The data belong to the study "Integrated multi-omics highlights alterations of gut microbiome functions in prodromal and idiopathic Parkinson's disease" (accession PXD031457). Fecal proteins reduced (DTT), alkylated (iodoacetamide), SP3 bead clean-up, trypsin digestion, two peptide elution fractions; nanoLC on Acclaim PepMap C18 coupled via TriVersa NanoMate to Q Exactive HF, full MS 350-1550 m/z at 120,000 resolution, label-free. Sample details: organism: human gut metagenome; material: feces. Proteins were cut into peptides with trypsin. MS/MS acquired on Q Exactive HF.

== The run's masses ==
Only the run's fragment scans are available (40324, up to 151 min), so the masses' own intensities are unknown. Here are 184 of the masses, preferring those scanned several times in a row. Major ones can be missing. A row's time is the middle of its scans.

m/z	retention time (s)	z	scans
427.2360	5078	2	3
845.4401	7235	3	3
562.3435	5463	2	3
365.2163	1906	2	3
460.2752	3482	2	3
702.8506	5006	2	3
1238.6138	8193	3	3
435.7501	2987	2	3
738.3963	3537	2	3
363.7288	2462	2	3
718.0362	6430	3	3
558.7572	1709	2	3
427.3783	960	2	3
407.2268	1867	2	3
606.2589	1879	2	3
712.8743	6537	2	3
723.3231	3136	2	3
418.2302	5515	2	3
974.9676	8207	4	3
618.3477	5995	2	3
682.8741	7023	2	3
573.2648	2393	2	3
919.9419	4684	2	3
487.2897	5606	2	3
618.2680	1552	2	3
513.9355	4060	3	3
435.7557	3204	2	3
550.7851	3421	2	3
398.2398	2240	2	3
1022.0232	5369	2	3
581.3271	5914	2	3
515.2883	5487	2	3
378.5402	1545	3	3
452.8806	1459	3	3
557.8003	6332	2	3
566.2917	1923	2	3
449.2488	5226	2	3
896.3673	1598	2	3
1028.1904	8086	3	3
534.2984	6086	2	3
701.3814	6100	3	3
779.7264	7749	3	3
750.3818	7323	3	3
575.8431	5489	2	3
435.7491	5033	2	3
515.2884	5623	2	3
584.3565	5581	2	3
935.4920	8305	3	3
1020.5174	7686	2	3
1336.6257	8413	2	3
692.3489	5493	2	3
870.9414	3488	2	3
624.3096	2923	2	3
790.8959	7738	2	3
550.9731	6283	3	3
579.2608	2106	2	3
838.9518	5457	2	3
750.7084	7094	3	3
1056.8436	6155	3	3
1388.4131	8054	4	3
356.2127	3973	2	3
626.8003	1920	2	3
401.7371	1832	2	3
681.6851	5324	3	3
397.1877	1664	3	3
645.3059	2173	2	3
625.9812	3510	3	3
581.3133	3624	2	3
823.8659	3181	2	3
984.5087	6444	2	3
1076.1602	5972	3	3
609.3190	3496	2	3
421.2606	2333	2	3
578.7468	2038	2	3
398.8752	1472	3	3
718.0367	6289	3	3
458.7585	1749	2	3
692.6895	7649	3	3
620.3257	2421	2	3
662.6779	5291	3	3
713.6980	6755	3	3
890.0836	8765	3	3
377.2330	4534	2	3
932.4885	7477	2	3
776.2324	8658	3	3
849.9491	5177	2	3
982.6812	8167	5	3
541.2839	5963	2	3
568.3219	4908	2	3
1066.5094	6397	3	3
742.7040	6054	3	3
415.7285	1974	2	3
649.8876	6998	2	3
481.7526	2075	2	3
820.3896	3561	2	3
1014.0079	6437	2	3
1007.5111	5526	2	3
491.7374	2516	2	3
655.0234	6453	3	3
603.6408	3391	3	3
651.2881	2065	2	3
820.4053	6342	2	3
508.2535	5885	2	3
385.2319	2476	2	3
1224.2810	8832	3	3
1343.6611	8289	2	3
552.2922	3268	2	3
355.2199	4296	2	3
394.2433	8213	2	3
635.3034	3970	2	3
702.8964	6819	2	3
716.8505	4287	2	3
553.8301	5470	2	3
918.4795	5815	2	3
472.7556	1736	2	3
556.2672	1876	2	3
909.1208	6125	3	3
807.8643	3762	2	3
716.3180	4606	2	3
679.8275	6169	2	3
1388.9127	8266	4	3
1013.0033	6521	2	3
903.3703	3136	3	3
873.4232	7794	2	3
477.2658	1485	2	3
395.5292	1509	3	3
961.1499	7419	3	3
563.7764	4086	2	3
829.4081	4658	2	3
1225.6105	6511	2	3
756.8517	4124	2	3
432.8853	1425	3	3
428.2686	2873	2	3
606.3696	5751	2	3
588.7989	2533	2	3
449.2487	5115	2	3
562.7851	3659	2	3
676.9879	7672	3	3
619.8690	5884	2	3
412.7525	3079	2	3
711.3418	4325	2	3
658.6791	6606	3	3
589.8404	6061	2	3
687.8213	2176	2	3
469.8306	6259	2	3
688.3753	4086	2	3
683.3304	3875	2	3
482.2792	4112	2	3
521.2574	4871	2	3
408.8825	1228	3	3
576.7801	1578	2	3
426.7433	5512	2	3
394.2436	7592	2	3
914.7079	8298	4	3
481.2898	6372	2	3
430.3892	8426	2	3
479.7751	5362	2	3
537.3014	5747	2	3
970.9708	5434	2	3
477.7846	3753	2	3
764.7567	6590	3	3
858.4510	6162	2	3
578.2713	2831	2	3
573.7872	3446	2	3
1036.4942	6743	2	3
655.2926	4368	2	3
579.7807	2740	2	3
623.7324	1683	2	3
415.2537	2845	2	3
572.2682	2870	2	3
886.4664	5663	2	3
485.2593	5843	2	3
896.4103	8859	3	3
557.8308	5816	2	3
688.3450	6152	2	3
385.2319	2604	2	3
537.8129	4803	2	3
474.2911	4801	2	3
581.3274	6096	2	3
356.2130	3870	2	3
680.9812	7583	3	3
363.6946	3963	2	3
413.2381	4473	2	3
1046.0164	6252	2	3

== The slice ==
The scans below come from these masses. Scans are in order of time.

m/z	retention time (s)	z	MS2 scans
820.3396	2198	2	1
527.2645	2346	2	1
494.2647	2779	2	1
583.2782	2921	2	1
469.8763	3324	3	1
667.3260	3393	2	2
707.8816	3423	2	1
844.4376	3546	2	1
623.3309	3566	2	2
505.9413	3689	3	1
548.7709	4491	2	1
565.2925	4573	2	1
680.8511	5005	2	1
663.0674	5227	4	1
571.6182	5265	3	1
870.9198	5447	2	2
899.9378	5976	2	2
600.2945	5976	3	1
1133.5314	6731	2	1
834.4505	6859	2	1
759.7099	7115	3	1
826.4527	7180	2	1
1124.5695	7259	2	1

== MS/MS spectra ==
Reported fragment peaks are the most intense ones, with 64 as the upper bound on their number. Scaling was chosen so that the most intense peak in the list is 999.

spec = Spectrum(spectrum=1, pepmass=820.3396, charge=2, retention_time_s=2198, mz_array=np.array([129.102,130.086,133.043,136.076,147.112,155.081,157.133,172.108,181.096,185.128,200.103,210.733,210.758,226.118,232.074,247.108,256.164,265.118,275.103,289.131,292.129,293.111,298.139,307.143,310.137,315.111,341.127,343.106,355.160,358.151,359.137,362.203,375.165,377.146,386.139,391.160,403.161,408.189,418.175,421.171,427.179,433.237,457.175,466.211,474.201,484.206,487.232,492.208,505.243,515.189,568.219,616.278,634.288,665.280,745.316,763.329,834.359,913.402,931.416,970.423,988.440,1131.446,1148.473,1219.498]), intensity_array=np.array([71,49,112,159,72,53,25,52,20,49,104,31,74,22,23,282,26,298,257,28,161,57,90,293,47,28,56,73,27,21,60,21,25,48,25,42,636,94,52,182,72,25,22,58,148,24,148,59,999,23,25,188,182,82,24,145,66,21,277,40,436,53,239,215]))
Proposed peptides: {"EYQAC[Carbamidomethyl]GPAEEPTC[Carbamidomethyl]K": "99%"}
Explained peaks: [(505.243, "y4"), (403.161, "b3-H2O"), (988.440, "y9"), (265.118, "a2"), (307.143, "y2"), (931.416, "y8"), (275.103, "b2-H2O"), (1148.473, "y10"), (1219.498, "y11"), (616.278, "y5-H2O"), (421.171, "b3"), (634.288, "y5"), (292.129, "int. YQ"), (136.076, "imm Y"), (487.232, "y4-H2O"), (474.201, "b4-H2O"), (763.329, "y6"), (133.043, "imm C(cam)"), (200.103, "int. QA"), (408.189, "y3"), (298.139, "int. PAE"), (665.280, "y12-H2O++"), (147.112, "y1"), (427.179, "int. PAEE"), (129.102, "y1-H2O"), (834.359, "y7"), (359.137, "int. PTC[Carbamidomethyl]"), (492.208, "b4"), (466.211, "y8++"), (293.111, "b2"), (341.127, "int. PTC[Carbamidomethyl]-H2O"), (1131.446, "y10-NH3"), (155.081, "int. GP"), (172.108, "int. QA-CO"), (130.086, "y1-NH3"), (391.160, "y3-NH3"), (970.423, "y9-H2O"), (289.131, "y2-H2O"), (315.111, "int. C[Carbamidomethyl]GP"), (355.160, "int. GPAE"), (745.316, "y6-H2O"), (232.074, "int. AC[Carbamidomethyl]"), (226.118, "int. GPA"), (913.402, "y8-H2O")]

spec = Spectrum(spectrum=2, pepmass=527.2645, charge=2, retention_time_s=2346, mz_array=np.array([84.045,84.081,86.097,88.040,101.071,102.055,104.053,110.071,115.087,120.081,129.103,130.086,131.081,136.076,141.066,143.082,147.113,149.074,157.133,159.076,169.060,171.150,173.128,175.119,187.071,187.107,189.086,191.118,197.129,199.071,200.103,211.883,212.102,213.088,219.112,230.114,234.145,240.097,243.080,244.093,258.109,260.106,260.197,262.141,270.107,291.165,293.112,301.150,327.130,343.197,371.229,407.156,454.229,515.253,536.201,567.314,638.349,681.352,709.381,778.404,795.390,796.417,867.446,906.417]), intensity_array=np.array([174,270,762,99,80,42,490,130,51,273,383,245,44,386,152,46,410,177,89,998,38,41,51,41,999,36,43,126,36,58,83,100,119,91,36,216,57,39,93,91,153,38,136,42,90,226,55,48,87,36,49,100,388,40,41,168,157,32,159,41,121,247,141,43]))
Proposed peptides: {"DAASAAIYGSK": "99%"}
Explained peaks: [(187.071, "b2"), (159.076, "a2"), (86.097, "imm L/I"), (147.113, "y1"), (454.229, "y4"), (136.076, "imm Y"), (129.103, "y1-H2O"), (84.081, "imm K-NH3"), (796.417, "y8"), (130.086, "y1-NH3"), (291.165, "y3"), (230.114, "a3"), (567.314, "y5"), (709.381, "y7"), (638.349, "y6"), (258.109, "b3"), (867.446, "y9"), (88.040, "a1"), (327.130, "b4-H2O"), (234.145, "y2"), (115.087, "int. AA-CO"), (301.150, "int. AASA"), (143.082, "int. AA"), (778.404, "y8-H2O"), (240.097, "b3-H2O"), (169.060, "b2-H2O"), (343.197, "int. SAAI")]

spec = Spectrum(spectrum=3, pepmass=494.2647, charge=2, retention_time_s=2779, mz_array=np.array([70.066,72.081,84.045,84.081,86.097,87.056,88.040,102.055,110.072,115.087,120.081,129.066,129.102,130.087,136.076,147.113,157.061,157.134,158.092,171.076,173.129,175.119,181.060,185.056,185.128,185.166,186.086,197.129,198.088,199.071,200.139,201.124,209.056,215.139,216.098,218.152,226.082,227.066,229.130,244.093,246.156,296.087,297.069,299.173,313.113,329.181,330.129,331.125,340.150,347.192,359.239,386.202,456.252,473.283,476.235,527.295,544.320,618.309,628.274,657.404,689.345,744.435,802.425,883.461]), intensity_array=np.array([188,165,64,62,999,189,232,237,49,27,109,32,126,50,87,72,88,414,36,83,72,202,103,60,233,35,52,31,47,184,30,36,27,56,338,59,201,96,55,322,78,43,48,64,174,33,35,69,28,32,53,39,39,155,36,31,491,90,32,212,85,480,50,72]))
Proposed peptides: {"NESIANIAR": "99%"}
Explained peaks: [(86.097, "imm L/I"), (544.320, "y5"), (744.435, "y7"), (157.134, "int. IA-CO"), (216.098, "a2"), (244.093, "b2"), (102.055, "imm E"), (185.128, "int. IA"), (657.404, "y6"), (175.119, "y1"), (226.082, "b2-H2O"), (87.056, "a1"), (313.113, "b3-H2O"), (473.283, "y4"), (227.066, "b2-NH3"), (246.156, "y2"), (173.129, "int. SI-CO"), (331.125, "b3"), (299.173, "int. IAN"), (84.045, "imm E-H2O"), (229.130, "y2-NH3"), (359.239, "y3"), (186.086, "int. AN"), (386.202, "int. SIAN"), (456.252, "y4-NH3"), (158.092, "y1-NH3"), (201.124, "int. SI"), (527.295, "y5-NH3")]

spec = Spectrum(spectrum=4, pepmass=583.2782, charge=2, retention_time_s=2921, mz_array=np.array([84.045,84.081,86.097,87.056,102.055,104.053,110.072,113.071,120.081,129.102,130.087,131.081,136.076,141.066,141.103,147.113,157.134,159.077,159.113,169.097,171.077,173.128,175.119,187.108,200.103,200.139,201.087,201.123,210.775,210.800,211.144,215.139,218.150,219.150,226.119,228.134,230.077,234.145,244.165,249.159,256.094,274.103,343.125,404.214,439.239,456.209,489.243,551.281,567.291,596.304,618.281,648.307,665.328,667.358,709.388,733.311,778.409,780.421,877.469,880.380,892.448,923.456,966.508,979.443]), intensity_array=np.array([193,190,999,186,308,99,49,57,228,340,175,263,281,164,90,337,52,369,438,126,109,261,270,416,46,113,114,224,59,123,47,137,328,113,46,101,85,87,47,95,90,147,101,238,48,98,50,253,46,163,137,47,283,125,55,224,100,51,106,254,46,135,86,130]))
Proposed peptides: {"SVVFDEAENR": "95%"}
Explained peaks: [(159.113, "a2"), (187.108, "b2"), (102.055, "imm E"), (175.119, "y1"), (880.380, "y7"), (120.081, "imm F"), (733.311, "y6"), (84.045, "imm E-H2O"), (87.056, "imm N"), (618.281, "y5"), (979.443, "y8"), (169.097, "b2-H2O"), (489.243, "y4")]

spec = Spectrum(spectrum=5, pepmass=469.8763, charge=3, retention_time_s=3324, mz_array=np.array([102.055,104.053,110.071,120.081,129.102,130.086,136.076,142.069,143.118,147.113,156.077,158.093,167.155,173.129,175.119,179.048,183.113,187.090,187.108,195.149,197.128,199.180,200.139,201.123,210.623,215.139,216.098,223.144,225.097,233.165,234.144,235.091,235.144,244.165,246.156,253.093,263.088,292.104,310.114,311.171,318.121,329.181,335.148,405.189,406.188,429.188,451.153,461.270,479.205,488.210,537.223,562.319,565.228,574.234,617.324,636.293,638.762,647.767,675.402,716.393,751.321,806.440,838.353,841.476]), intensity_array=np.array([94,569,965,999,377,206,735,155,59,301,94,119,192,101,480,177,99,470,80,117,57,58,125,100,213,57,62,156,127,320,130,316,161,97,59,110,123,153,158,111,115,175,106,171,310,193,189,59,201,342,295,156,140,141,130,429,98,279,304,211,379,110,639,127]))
Proposed peptides: {"IFGDHSDVMAC[Carbamidomethyl]R": "99%"}
Explained peaks: [(120.081, "imm F"), (110.071, "imm H"), (838.353, "y7"), (104.053, "imm M"), (175.119, "y1"), (636.293, "y5"), (751.321, "y6"), (488.210, "y8++"), (233.165, "a2"), (406.188, "y3"), (537.223, "y4"), (647.767, "y11++"), (479.205, "y8-H2O++"), (310.114, "int. GDH"), (574.234, "y10++"), (565.228, "y10-H2O++"), (225.097, "int. HS"), (158.093, "y1-NH3"), (318.121, "y2-NH3"), (253.093, "int. DH"), (335.148, "y2"), (638.762, "y11-H2O++")]

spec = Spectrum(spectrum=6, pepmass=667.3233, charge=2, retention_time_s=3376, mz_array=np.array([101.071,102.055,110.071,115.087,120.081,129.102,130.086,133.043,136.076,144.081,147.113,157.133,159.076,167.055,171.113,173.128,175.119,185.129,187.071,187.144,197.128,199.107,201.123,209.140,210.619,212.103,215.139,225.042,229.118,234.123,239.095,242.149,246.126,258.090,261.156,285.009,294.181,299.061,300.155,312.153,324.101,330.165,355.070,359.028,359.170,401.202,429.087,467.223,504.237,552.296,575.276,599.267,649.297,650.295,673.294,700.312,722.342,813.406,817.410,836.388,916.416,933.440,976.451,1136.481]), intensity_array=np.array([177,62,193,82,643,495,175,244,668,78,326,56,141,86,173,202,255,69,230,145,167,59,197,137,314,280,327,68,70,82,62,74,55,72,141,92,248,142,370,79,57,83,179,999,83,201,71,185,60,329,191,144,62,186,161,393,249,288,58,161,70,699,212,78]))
Proposed peptides: {"ADLTPNFAQDNK": "99%"}
Explained peaks: [(933.440, "y8"), (120.081, "imm F"), (129.102, "y1-H2O"), (300.155, "b3"), (147.113, "y1"), (722.342, "y6"), (187.071, "b2"), (401.202, "b4"), (575.276, "y5"), (467.223, "y8++"), (101.071, "imm Q"), (130.086, "y1-NH3"), (836.388, "y7"), (673.294, "int. PNFAQD"), (159.076, "a2"), (261.156, "y2"), (359.170, "int. PNF"), (330.165, "int. DLT"), (312.153, "int. DLT-H2O"), (916.416, "y8-NH3"), (504.237, "y4")]

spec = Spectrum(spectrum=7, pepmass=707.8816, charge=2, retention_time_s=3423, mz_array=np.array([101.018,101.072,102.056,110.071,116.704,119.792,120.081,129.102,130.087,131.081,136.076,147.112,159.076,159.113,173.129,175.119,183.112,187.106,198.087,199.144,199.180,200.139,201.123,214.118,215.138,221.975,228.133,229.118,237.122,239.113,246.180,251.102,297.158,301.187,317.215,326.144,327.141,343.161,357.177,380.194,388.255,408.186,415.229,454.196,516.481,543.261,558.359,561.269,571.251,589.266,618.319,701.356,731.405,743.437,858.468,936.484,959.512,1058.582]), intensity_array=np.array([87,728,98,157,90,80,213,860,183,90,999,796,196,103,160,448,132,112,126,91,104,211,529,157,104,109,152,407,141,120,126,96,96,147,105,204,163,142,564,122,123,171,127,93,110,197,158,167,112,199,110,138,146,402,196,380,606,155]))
Proposed peptides: {"VEQVTDANGLAAVK": "99%"}
Explained peaks: [(129.102, "y1-H2O"), (147.112, "y1"), (101.072, "imm Q"), (959.512, "y10"), (357.177, "b3"), (201.123, "a2"), (229.118, "b2"), (743.437, "y8"), (858.468, "y9"), (130.087, "y1-NH3"), (558.359, "y6"), (1058.582, "y11"), (246.180, "y2"), (388.255, "y4"), (317.215, "y3"), (102.056, "imm E")]

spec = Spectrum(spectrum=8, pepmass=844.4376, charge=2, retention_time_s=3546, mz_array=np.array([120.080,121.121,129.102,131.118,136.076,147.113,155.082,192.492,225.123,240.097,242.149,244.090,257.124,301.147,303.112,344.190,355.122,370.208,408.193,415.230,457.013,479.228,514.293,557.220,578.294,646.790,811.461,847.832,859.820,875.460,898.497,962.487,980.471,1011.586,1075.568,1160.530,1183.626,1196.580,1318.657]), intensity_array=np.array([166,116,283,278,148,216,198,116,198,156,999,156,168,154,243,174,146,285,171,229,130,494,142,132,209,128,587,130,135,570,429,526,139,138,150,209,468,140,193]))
Proposed peptides: {"IQQAGDISPTVVAGGM[Oxidation]K": "99%"}
Explained peaks: [(242.149, "b2"), (811.461, "y9-CH4SO"), (875.460, "y9"), (962.487, "y10"), (479.228, "y5"), (1183.626, "y13-CH4SO"), (898.497, "y10-CH4SO"), (370.208, "b3"), (129.102, "y1-H2O"), (415.230, "y5-CH4SO"), (147.113, "y1"), (578.294, "y6"), (225.123, "b2-NH3"), (1318.657, "y14"), (344.190, "y4-CH4SO"), (408.193, "y4"), (257.124, "int. QQ"), (244.090, "int. AGD"), (1075.568, "y11"), (514.293, "y6-CH4SO"), (1011.586, "y11-CH4SO")]

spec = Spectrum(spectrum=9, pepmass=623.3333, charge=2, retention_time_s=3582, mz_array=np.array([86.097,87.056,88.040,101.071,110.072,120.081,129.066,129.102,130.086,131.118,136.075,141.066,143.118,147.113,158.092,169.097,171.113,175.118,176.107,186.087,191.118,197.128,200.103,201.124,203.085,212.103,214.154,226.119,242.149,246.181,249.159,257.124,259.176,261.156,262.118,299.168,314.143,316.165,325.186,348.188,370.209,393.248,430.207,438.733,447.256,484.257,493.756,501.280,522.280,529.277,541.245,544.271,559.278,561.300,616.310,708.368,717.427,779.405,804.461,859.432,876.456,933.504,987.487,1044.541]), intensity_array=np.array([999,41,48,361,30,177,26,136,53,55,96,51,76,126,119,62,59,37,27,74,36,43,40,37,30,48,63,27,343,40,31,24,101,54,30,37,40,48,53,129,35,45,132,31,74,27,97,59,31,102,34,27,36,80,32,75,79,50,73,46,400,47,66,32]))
Proposed peptides: {"AGIQPAFNVSNK": "99%"}
Explained peaks: [(86.097, "imm L/I"), (876.456, "y8"), (101.071, "a2"), (242.149, "b3"), (120.081, "imm F"), (129.102, "y1-H2O"), (430.207, "int. PAFN"), (348.188, "y3"), (147.113, "y1"), (529.277, "int. PAFNV"), (493.756, "y9-H2O++"), (561.300, "y5"), (143.118, "int. GI-CO"), (708.368, "y6"), (447.256, "y4"), (987.487, "y9-NH3"), (214.154, "a3"), (169.097, "int. PA"), (171.113, "int. GI"), (261.156, "y2"), (130.086, "y1-NH3"), (779.405, "y7"), (316.165, "int. PAF"), (859.432, "y8-NH3"), (87.056, "imm N"), (299.168, "int. GIQ"), (370.209, "b4"), (616.310, "int. PAFNVS"), (438.733, "y8++"), (262.118, "int. FN"), (226.119, "int. QP"), (544.271, "y5-NH3"), (129.066, "b2")]

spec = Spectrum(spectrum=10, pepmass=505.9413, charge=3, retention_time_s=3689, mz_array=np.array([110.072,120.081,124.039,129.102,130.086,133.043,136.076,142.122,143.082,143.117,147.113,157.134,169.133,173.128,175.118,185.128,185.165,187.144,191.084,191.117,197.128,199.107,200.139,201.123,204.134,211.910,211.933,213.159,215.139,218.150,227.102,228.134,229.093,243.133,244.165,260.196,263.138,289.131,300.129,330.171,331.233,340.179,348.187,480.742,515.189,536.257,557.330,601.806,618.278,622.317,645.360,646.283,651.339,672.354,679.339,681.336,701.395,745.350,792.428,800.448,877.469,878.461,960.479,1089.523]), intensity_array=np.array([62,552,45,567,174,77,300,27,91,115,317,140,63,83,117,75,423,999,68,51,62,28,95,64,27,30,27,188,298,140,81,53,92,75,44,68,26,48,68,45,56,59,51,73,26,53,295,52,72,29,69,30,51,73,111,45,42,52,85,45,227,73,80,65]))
Proposed peptides: {"TLVLEC[Carbamidomethyl]KDPEIAK": "99%"}
Explained peaks: [(187.144, "a2"), (129.102, "y1-H2O"), (147.113, "y1"), (215.139, "b2"), (557.330, "y5"), (130.086, "y1-NH3"), (218.150, "y2"), (200.139, "y2-H2O"), (960.479, "y8"), (133.043, "imm C(cam)"), (480.742, "y8++"), (672.354, "y6"), (1089.523, "y9"), (201.123, "y2-NH3"), (197.128, "b2-H2O"), (331.233, "y3"), (536.257, "y9-H2O++"), (601.806, "y10++"), (651.339, "y11++"), (800.448, "y7")]

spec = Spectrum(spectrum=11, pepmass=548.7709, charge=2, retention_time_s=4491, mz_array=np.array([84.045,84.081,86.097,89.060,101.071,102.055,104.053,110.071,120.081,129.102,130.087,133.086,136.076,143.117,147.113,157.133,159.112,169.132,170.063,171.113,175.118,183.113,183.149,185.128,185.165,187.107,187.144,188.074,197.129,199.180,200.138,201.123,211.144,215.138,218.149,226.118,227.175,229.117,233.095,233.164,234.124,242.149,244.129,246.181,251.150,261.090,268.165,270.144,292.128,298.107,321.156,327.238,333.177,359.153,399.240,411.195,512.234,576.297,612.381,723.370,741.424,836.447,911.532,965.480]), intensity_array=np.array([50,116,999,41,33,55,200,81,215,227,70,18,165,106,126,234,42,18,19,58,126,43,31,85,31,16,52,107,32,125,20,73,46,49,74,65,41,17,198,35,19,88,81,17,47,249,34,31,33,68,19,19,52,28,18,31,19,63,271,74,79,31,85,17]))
Proposed peptides: {"MELFGSVDKA": "95%"}
Explained peaks: [(86.097, "imm L/I"), (261.090, "b2"), (120.081, "imm F"), (104.053, "imm M"), (233.095, "a2"), (84.081, "imm K-NH3"), (244.129, "int. DK"), (218.149, "y2"), (723.370, "y7"), (201.123, "y2-NH3"), (576.297, "y6"), (102.055, "imm E"), (333.177, "y3"), (84.045, "imm E-H2O"), (159.112, "int. SV-CO"), (292.128, "int. FGS"), (836.447, "y8"), (359.153, "int. GSVD"), (200.138, "y2-H2O"), (965.480, "y9"), (187.107, "int. SV")]

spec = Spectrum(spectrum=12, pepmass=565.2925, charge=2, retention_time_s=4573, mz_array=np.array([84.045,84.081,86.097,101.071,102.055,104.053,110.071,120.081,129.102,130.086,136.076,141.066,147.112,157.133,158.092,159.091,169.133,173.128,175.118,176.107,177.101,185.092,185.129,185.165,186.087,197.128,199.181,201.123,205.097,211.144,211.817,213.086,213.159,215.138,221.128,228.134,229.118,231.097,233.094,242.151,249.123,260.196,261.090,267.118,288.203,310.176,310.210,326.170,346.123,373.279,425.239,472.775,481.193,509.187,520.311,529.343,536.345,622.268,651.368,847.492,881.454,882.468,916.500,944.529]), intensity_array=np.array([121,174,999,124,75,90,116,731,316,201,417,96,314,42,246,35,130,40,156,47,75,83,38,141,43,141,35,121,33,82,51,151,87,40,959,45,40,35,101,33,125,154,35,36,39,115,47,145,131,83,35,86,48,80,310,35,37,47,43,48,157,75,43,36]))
Proposed peptides: {"TFTEDYLLK": "99%"}
Explained peaks: [(86.097, "imm L/I"), (221.128, "a2"), (120.081, "imm F"), (136.076, "imm Y"), (129.102, "y1-H2O"), (147.112, "y1"), (130.086, "y1-NH3"), (84.081, "imm K-NH3"), (881.454, "y7"), (260.196, "y2"), (213.086, "int. TE-H2O"), (346.123, "int. TED"), (249.123, "b2"), (84.045, "imm E-H2O"), (373.279, "y3"), (509.187, "int. TEDY"), (102.055, "imm E"), (882.468, "y7 iso1"), (651.368, "y5"), (536.345, "y4"), (231.097, "int. TE")]

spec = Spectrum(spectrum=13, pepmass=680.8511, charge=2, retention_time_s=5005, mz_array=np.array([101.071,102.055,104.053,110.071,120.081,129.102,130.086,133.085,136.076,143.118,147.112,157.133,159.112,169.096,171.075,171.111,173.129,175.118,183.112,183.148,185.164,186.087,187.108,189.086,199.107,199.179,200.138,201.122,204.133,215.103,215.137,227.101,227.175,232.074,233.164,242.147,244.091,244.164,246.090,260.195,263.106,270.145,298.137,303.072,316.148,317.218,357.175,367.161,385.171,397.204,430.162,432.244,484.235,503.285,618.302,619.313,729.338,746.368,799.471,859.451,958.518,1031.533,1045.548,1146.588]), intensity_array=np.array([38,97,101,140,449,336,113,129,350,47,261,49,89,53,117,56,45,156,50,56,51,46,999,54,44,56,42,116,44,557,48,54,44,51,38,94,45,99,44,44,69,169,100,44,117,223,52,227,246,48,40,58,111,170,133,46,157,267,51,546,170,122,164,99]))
Proposed peptides: {"DVTSVIQDADGLK": "99%"}
Explained peaks: [(187.108, "a2"), (215.103, "b2"), (859.451, "y8"), (129.102, "y1-H2O"), (746.368, "y7"), (147.112, "y1"), (385.171, "b4-H2O"), (317.218, "y3"), (503.285, "y5"), (958.518, "y9"), (1045.548, "y10"), (729.338, "y7-NH3"), (618.302, "y6"), (171.075, "int. TS-H2O"), (316.148, "b3"), (201.122, "int. VT"), (130.086, "y1-NH3"), (484.235, "b5-H2O"), (298.137, "b3-H2O"), (1146.588, "y11"), (242.147, "int. IQ"), (432.244, "y4"), (171.111, "int. GL"), (189.086, "int. TS"), (357.175, "int. IQD"), (183.112, "int. VT-H2O"), (143.118, "int. GL-CO"), (619.313, "y6 iso1"), (244.091, "int. QD"), (173.129, "int. VT-CO"), (260.195, "y2"), (430.162, "int. QDAD"), (101.071, "imm Q")]

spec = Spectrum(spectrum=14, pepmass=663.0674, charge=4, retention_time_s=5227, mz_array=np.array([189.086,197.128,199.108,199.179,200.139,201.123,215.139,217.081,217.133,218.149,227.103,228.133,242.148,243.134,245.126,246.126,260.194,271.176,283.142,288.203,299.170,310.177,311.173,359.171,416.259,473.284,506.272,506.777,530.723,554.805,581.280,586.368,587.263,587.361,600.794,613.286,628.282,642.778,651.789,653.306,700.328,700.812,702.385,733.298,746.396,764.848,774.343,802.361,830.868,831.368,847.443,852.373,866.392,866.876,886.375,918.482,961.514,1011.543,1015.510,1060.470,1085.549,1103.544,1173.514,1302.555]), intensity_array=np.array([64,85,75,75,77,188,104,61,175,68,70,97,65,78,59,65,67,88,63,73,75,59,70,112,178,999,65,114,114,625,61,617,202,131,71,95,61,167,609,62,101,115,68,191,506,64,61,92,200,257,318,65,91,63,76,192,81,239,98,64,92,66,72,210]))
Proposed peptides: {"NETHNHPTEIEPFGGAATC[Carbamidomethyl]LGGAIR": "75%", "NETHNHPTEIEPFGGAATC[Carbamidomethyl]IGGAIR": "20%"}
The I/L forms fit the peaks equally well.
Explained peaks (best match): [(473.284, "y5"), (586.368, "y6"), (651.789, "b11++"), (746.396, "y7"), (847.443, "y8"), (831.368, "b15++ iso1"), (1302.555, "b11"), (587.263, "b10++"), (830.868, "b15++"), (918.482, "y9"), (733.298, "b6"), (416.259, "y4"), (217.133, "int. PF-CO"), (642.778, "b11-H2O++"), (587.361, "y6 iso1"), (530.723, "b9++"), (359.171, "int. PFGG"), (215.139, "int. EI-CO"), (700.328, "b12++"), (228.133, "int. LGG"), (802.361, "b14++"), (1085.549, "y12-H2O"), (866.392, "b16++"), (271.176, "y2-NH3"), (243.134, "int. EI"), (199.108, "int. PT"), (299.170, "int. LGGA"), (288.203, "y2"), (1173.514, "b10"), (227.103, "int. EP"), (1103.544, "y12"), (242.148, "int. GAI"), (764.848, "b13-H2O++"), (245.126, "int. PF")]

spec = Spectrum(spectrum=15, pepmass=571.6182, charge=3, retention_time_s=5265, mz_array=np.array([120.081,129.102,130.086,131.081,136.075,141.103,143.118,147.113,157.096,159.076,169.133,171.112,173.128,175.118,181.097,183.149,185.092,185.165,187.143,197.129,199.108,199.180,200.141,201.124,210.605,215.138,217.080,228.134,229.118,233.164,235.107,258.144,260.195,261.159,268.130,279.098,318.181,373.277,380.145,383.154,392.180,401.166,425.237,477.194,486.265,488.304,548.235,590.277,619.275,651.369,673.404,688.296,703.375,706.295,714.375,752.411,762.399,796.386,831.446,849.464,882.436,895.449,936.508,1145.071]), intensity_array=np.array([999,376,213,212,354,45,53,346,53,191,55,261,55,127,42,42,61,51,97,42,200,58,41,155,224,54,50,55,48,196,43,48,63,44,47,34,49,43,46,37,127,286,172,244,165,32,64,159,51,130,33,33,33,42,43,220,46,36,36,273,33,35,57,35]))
Proposed peptides: {"ASPTSDFASPTYDLIK": "99%"}
Explained peaks: [(120.081, "imm F"), (129.102, "y1-H2O"), (136.075, "imm Y"), (147.113, "y1"), (401.166, "int. PTSD"), (849.464, "y7"), (171.112, "int. PT-CO"), (477.194, "int. PTYD"), (752.411, "y6"), (130.086, "y1-NH3"), (131.081, "a2"), (199.108, "int. PT"), (159.076, "b2"), (425.237, "y7++"), (590.277, "int. PTYDL"), (201.124, "int. DL-CO"), (651.369, "y5"), (392.180, "int. YDL"), (187.143, "y3++"), (548.235, "int. PTSDF"), (260.195, "y2"), (185.092, "int. SP"), (936.508, "y8"), (228.134, "a3"), (157.096, "int. SP-CO"), (619.275, "int. PTSDFA"), (229.118, "int. DL"), (380.145, "int. TYD"), (373.277, "y3"), (181.097, "int. PT-H2O"), (706.295, "b7"), (831.446, "y7-H2O"), (279.098, "int. YD"), (688.296, "b7-H2O"), (488.304, "y4")]

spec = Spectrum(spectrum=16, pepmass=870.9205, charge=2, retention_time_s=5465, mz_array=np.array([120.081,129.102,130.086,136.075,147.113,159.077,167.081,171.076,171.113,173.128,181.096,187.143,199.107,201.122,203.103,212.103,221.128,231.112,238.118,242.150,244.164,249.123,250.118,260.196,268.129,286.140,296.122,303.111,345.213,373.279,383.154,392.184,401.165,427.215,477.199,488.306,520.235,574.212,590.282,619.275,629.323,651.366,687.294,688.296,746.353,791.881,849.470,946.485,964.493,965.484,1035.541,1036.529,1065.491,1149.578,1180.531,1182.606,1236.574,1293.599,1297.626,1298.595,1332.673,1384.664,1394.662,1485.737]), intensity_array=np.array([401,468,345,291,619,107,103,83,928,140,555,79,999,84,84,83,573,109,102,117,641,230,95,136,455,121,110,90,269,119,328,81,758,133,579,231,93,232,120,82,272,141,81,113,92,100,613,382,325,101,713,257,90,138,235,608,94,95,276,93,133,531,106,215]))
Compared with scan 15, the neutral mass is about 27.99 Da heavier. The peaks in common include scan 15's b2, y1, y2, y3, y4, y5 and y7. Shifted by that mass: that scan's y8 to 964.493.
Proposed peptides: {"ASPTSDFAS[Formyl]PTYDLIK": "90%"}
Explained peaks: [(401.165, "int. PTSD"), (1035.541, "y9"), (147.113, "y1"), (849.470, "y7"), (1182.606, "y10"), (477.199, "int. S[Formyl]PTY"), (1384.664, "y12"), (129.102, "y1-H2O"), (268.129, "int. SPT-H2O"), (120.081, "imm F"), (946.485, "y8-H2O"), (130.086, "y1-NH3"), (964.493, "y8"), (136.075, "imm Y"), (1297.626, "y11"), (1036.529, "y9 iso1"), (488.306, "y4"), (1485.737, "y13"), (651.366, "y5"), (260.196, "y2"), (286.140, "int. SPT"), (590.282, "int. PTYDL"), (373.279, "y3"), (688.296, "b7-H2O"), (159.077, "b2"), (238.118, "b3-H2O"), (965.484, "y8 iso1"), (791.881, "y14++"), (619.275, "int. PTSDFA"), (392.184, "int. YDL")]

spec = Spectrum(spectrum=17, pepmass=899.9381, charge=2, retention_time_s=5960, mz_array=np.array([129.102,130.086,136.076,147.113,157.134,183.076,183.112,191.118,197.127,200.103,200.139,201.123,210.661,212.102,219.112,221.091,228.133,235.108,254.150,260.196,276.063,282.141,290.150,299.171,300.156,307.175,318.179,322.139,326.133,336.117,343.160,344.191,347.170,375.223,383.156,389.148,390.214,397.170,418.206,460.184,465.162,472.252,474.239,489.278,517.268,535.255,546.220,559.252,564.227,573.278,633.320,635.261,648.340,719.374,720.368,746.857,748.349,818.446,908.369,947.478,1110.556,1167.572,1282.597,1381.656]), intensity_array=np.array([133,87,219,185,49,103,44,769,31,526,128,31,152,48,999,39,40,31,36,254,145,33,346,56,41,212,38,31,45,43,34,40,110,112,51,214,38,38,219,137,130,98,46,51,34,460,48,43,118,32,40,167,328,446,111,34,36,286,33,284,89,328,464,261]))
Proposed peptides: {"AFAQVDGYEVALC[Carbamidomethyl]DIK": "99%"}
Explained peaks: [(219.112, "b2"), (191.118, "a2"), (200.103, "int. AQ"), (1282.597, "y11"), (535.255, "y4"), (719.374, "y6"), (290.150, "b3"), (648.340, "y5"), (1167.572, "y10"), (818.446, "y7"), (947.478, "y8"), (1381.656, "y12"), (260.196, "y2"), (136.076, "imm Y"), (418.206, "b4"), (389.148, "int. LC[Carbamidomethyl]D"), (147.113, "y1"), (276.063, "int. C[Carbamidomethyl]D"), (460.184, "int. ALC[Carbamidomethyl]D"), (129.102, "y1-H2O"), (465.162, "int. DGYE"), (200.139, "int. QV-CO"), (375.223, "y3"), (720.368, "y6 iso1"), (347.170, "int. FAQ"), (1110.556, "y9"), (130.086, "y1-NH3"), (299.171, "int. AQV"), (489.278, "a5"), (474.239, "y8++"), (336.117, "int. DGY"), (300.156, "int. EVA"), (228.133, "int. QV"), (221.091, "int. GY"), (390.214, "a4"), (343.160, "int. QVD"), (746.857, "y13-NH3++"), (517.268, "b5"), (282.141, "int. EVA-H2O")]

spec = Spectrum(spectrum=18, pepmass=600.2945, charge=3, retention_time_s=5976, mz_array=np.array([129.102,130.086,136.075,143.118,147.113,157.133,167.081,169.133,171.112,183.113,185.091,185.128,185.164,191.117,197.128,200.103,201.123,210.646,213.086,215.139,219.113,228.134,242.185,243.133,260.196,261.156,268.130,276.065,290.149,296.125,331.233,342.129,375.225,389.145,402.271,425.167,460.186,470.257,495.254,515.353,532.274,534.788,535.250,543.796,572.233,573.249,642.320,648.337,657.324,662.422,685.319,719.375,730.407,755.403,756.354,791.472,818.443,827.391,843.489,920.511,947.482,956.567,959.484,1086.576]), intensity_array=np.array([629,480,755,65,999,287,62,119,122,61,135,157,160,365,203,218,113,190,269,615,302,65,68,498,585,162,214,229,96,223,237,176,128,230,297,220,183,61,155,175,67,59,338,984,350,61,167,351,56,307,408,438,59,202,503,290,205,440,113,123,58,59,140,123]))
Same neutral mass as scan 17, at another charge and at about the same time. Recurring here: scan 17's y1, y2, y3, y4, y5, y6, y7 and y8.
Proposed peptides: {"AFAQVDGYEVALC[Carbamidomethyl]DIK": "99%"}
Explained peaks: [(147.113, "y1"), (136.075, "imm Y"), (129.102, "y1-H2O"), (260.196, "y2"), (130.086, "y1-NH3"), (719.375, "y6"), (191.117, "a2"), (648.337, "y5"), (535.250, "y4"), (219.113, "b2"), (389.145, "int. LC[Carbamidomethyl]D"), (268.130, "y4++"), (818.443, "y7"), (460.186, "int. ALC[Carbamidomethyl]D"), (375.225, "y3"), (290.149, "b3"), (242.185, "y2-H2O"), (947.482, "y8")]

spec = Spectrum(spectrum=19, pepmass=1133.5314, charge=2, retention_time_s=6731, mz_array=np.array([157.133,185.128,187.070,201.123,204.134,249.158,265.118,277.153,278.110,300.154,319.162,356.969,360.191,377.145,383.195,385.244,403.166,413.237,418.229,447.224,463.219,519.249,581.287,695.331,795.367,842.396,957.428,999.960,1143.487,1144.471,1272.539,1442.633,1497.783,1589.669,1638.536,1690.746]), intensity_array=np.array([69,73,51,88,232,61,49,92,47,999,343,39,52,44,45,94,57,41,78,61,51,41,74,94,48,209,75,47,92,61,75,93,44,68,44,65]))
Proposed peptides: {"LADLYTFGIEGEDFNYVDGK": "99%"}
Explained peaks: [(300.154, "b3"), (319.162, "y3"), (204.134, "y2"), (842.396, "y7"), (695.331, "y6"), (385.244, "a4"), (1442.633, "y13"), (277.153, "int. LY"), (1143.487, "y10"), (418.229, "y4"), (1272.539, "y11"), (957.428, "y8"), (581.287, "y5"), (185.128, "b2"), (157.133, "a2"), (1690.746, "y15"), (249.158, "int. LY-CO"), (447.224, "int. FGIE"), (1144.471, "y10 iso1"), (187.070, "int. AD"), (463.219, "int. ADLY"), (265.118, "int. YT"), (795.367, "y14++"), (278.110, "int. NY"), (377.145, "int. DFN"), (413.237, "b4")]

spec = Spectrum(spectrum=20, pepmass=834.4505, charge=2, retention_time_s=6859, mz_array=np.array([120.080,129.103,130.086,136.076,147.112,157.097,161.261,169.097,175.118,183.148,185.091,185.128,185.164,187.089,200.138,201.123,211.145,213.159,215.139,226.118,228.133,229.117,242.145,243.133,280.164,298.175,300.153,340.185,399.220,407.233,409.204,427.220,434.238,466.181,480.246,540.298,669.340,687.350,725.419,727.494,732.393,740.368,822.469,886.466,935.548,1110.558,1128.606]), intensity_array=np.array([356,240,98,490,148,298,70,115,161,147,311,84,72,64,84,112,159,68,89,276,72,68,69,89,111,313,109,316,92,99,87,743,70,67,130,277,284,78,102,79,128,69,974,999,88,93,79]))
Proposed peptides: {"SPLEIELPGPLDM[Oxidation]LK": "99%"}
Explained peaks: [(886.466, "y8"), (822.469, "y8-CH4SO"), (427.220, "b4"), (340.185, "int. PLE"), (298.175, "b3"), (185.091, "b2"), (157.097, "a2"), (669.340, "b6"), (540.298, "b5"), (129.103, "y1-H2O"), (211.145, "int. PL"), (147.112, "y1"), (183.148, "int. PL-CO"), (480.246, "int. PGPLD"), (732.393, "y6"), (201.123, "int. LD-CO"), (280.164, "b3-H2O"), (725.419, "y7-CH4SO"), (407.233, "y3"), (130.086, "y1-NH3"), (399.220, "a4"), (243.133, "int. LE"), (215.139, "int. LE-CO"), (935.548, "y9-CH4SO"), (409.204, "b4-H2O"), (1128.606, "y10"), (229.117, "int. LD")]

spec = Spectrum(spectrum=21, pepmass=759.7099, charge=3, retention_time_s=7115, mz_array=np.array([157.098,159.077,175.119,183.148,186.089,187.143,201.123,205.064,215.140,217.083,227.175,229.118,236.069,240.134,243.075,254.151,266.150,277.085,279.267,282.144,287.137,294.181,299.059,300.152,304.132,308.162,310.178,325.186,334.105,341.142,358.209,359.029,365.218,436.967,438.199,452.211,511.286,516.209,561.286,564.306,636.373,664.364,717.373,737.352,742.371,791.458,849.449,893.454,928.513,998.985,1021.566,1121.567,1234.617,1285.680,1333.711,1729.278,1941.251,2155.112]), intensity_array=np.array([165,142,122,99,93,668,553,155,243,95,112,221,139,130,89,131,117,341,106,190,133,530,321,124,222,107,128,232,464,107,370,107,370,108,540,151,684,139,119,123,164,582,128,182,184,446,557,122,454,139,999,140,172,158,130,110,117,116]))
Proposed peptides: {"VGM[Oxidation]EM[Oxidation]PTTLDELHDVLVAFK": "90%"}
Explained peaks: [(849.449, "y15++"), (294.181, "y2"), (334.105, "int. GM[Oxidation]E"), (928.513, "y8"), (791.458, "y7"), (365.218, "y3"), (304.132, "b3"), (282.144, "int. PTT-H2O"), (157.098, "b2"), (1285.680, "y11"), (516.209, "b5-CH4SO"), (240.134, "b3-CH4SO"), (300.152, "int. PTT")]

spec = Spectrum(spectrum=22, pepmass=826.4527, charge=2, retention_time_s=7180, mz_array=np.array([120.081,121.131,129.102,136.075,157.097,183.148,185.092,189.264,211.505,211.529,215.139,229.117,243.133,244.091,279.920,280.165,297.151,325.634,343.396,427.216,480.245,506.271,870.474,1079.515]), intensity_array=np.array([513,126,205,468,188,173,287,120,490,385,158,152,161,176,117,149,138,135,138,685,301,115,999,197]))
Relative to scan 20, this peptide measures about 16.00 Da lighter. The peaks in common include that scan's b2 and b4. Shifted by that mass: that scan's y8 to 870.474.
Proposed peptides: {"SPLEIELPGPLDMLK": "90%"}
Explained peaks: [(870.474, "y8"), (427.216, "b4"), (480.245, "int. PGPLD"), (185.092, "b2"), (129.102, "y1-H2O"), (157.097, "a2"), (280.165, "b3-H2O"), (506.271, "y4")]

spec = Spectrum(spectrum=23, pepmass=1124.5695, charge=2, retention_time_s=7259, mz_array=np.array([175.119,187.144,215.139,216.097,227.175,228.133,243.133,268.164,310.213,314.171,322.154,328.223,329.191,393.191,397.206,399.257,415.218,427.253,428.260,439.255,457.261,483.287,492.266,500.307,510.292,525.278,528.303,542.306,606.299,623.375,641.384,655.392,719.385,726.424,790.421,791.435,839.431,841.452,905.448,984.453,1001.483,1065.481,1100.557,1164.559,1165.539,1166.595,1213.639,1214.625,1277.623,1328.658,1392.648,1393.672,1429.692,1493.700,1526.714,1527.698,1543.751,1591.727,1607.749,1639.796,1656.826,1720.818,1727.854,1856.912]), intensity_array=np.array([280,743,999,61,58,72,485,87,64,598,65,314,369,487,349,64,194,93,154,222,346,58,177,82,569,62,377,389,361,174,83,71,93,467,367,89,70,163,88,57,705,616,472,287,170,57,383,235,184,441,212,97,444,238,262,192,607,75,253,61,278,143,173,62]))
Proposed peptides: {"TILEALNTDLVC[Carbamidomethyl]DAINVAM[Oxidation]R": "99%"}
Explained peaks: [(215.139, "b2"), (187.144, "a2"), (1001.483, "y9-CH4SO"), (1065.481, "y9"), (1543.751, "y14-CH4SO"), (314.171, "int. LEA"), (510.292, "b5-H2O"), (393.191, "y3"), (243.133, "int. LE"), (1100.557, "y10-CH4SO"), (726.424, "y7-CH4SO"), (1429.692, "y13-CH4SO"), (1328.658, "y12-CH4SO"), (542.306, "y5-CH4SO"), (1213.639, "y11-CH4SO"), (528.303, "b5"), (329.191, "y3-CH4SO"), (790.421, "y7"), (606.299, "y5"), (457.261, "b4"), (328.223, "b3"), (1164.559, "y10"), (175.119, "y1"), (1656.826, "y15-CH4SO"), (1607.749, "y14"), (1493.700, "y13"), (1214.625, "y11-CH4SO iso1"), (439.255, "b4-H2O"), (1392.648, "y12"), (1277.623, "y11"), (492.266, "y4"), (623.375, "b6-H2O"), (1727.854, "y16-CH4SO"), (841.452, "y8-CH4SO"), (428.260, "y4-CH4SO"), (1720.818, "y15"), (1393.672, "y12 iso1"), (427.253, "int. ILEA"), (719.385, "y6"), (791.435, "y7 iso1"), (905.448, "y8"), (641.384, "b6"), (500.307, "a5"), (228.133, "int. LN"), (655.392, "y6-CH4SO"), (322.154, "y2"), (310.213, "b3-H2O"), (1856.912, "y17-CH4SO"), (216.097, "int. NT"), (227.175, "int. IL")]

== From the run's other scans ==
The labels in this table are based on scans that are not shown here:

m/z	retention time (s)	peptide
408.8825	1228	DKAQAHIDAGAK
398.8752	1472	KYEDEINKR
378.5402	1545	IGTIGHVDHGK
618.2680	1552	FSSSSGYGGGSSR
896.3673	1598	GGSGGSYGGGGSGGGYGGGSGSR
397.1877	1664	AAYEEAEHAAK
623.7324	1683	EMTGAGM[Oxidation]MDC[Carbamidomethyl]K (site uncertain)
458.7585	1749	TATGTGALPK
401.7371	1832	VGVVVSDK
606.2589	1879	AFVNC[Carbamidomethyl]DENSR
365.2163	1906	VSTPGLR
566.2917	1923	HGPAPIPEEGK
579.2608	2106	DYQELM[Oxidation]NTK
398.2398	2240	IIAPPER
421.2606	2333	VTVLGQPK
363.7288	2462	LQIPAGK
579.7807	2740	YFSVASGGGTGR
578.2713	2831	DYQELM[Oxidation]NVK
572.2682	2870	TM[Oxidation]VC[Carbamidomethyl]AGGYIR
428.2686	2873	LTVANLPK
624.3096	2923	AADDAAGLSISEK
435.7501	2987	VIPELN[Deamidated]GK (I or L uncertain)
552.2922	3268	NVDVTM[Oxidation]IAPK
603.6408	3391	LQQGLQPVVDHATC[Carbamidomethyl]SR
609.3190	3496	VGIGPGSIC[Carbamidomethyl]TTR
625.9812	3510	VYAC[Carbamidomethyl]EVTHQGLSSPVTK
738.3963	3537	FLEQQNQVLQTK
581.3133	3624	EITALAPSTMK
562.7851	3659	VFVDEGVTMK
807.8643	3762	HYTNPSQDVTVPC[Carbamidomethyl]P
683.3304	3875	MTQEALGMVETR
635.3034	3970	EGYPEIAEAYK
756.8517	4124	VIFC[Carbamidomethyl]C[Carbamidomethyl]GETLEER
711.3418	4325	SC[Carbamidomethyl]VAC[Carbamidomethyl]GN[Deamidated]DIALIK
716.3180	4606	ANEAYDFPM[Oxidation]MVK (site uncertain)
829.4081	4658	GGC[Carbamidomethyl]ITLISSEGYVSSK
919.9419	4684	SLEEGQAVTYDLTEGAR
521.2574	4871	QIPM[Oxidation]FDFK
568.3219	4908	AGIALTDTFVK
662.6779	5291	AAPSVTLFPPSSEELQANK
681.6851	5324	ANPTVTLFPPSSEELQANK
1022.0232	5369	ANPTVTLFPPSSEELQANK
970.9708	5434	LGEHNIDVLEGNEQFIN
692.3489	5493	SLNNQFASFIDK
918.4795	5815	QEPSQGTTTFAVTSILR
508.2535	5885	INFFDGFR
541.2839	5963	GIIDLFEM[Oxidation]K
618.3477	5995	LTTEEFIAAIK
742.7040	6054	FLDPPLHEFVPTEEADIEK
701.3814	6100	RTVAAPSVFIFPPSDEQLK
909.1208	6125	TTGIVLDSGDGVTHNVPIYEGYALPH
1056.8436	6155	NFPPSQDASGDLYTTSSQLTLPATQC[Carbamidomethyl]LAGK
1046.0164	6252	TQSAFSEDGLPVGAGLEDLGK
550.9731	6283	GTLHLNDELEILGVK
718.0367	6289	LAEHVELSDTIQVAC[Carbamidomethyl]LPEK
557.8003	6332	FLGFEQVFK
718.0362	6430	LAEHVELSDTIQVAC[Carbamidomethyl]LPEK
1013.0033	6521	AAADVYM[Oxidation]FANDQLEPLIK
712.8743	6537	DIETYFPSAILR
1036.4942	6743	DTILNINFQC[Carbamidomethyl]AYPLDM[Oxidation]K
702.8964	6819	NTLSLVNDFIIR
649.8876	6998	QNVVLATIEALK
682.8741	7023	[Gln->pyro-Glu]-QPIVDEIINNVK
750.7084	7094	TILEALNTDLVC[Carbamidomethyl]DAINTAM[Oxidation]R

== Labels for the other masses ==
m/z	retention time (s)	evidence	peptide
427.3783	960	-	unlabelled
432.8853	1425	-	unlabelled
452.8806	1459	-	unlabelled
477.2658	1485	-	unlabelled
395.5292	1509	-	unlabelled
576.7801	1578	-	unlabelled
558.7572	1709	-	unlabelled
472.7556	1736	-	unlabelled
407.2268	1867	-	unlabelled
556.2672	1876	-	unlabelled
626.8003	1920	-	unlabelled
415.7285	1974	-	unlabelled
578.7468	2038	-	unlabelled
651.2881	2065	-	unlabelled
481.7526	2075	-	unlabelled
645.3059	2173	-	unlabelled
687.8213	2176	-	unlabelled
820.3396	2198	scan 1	EYQAC[Carbamidomethyl]GPAEEPTC[Carbamidomethyl]K
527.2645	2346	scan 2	DAASAAIYGSK
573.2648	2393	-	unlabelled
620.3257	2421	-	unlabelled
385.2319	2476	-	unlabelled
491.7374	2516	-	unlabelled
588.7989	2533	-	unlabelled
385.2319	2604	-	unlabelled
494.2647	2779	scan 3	NESIANIAR
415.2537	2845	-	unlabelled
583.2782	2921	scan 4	SVVFDEAENR
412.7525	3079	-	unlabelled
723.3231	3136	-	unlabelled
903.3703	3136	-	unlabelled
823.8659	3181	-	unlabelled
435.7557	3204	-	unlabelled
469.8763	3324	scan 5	IFGDHSDVMAC[Carbamidomethyl]R
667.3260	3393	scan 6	ADLTPNFAQDNK
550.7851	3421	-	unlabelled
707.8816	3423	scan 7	VEQVTDANGLAAVK
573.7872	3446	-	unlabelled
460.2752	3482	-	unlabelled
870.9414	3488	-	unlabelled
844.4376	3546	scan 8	IQQAGDISPTVVAGGM[Oxidation]K
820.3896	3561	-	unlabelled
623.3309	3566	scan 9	AGIQPAFNVSNK
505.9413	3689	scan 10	TLVLEC[Carbamidomethyl]KDPEIAK
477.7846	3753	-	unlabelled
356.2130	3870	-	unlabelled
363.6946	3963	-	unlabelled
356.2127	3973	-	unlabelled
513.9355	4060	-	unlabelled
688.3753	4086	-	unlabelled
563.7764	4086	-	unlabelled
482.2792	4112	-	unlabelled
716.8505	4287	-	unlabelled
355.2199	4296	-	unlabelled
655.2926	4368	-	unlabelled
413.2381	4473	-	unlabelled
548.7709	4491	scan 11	MELFGSVDKA
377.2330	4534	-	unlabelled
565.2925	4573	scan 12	TFTEDYLLK
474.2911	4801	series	likely a PEG-type polymer or detergent, one of a series 44.026 Da apart in neutral mass
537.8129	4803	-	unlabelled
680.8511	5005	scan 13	DVTSVIQDADGLK
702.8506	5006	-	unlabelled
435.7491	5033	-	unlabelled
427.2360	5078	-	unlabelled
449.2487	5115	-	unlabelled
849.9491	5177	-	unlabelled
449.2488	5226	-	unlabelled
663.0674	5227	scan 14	NETHNHPTEIEPFGGAATC[Carbamidomethyl]LGGAIR (I or L uncertain)
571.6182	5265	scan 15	ASPTSDFASPTYDLIK
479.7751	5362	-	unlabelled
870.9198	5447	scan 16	ASPTSDFAS[Formyl]PTYDLIK
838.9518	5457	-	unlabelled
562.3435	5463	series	likely a PEG-type polymer or detergent, one of a series 44.026 Da apart in neutral mass
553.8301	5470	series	likely a PEG-type polymer or detergent, one of a series 44.026 Da apart in neutral mass
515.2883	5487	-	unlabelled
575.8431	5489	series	likely a PEG-type polymer or detergent, one of a series 44.026 Da apart in neutral mass
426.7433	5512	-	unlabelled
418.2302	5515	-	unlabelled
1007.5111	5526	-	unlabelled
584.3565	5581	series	likely a PEG-type polymer or detergent, one of a series 44.026 Da apart in neutral mass
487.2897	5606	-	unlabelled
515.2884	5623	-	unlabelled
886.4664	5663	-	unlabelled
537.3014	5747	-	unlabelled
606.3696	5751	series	likely a PEG-type polymer or detergent, one of a series 44.026 Da apart in neutral mass
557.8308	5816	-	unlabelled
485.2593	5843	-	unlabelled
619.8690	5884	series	likely a PEG-type polymer or detergent, one of a series 44.026 Da apart in neutral mass
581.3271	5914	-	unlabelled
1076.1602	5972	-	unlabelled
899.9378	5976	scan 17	AFAQVDGYEVALC[Carbamidomethyl]DIK
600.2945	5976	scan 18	AFAQVDGYEVALC[Carbamidomethyl]DIK
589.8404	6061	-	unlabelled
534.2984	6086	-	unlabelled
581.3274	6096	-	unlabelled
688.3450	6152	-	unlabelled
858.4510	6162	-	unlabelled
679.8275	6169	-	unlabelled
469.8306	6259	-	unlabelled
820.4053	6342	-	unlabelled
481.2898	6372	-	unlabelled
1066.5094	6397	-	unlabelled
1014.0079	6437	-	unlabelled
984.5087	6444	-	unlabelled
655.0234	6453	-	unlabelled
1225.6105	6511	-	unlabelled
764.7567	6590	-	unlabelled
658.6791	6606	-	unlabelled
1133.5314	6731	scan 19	LADLYTFGIEGEDFNYVDGK
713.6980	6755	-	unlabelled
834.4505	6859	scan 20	SPLEIELPGPLDM[Oxidation]LK
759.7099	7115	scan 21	VGM[Oxidation]EM[Oxidation]PTTLDELHDVLVAFK
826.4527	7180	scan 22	SPLEIELPGPLDMLK
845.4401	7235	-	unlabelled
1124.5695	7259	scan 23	TILEALNTDLVC[Carbamidomethyl]DAINVAM[Oxidation]R
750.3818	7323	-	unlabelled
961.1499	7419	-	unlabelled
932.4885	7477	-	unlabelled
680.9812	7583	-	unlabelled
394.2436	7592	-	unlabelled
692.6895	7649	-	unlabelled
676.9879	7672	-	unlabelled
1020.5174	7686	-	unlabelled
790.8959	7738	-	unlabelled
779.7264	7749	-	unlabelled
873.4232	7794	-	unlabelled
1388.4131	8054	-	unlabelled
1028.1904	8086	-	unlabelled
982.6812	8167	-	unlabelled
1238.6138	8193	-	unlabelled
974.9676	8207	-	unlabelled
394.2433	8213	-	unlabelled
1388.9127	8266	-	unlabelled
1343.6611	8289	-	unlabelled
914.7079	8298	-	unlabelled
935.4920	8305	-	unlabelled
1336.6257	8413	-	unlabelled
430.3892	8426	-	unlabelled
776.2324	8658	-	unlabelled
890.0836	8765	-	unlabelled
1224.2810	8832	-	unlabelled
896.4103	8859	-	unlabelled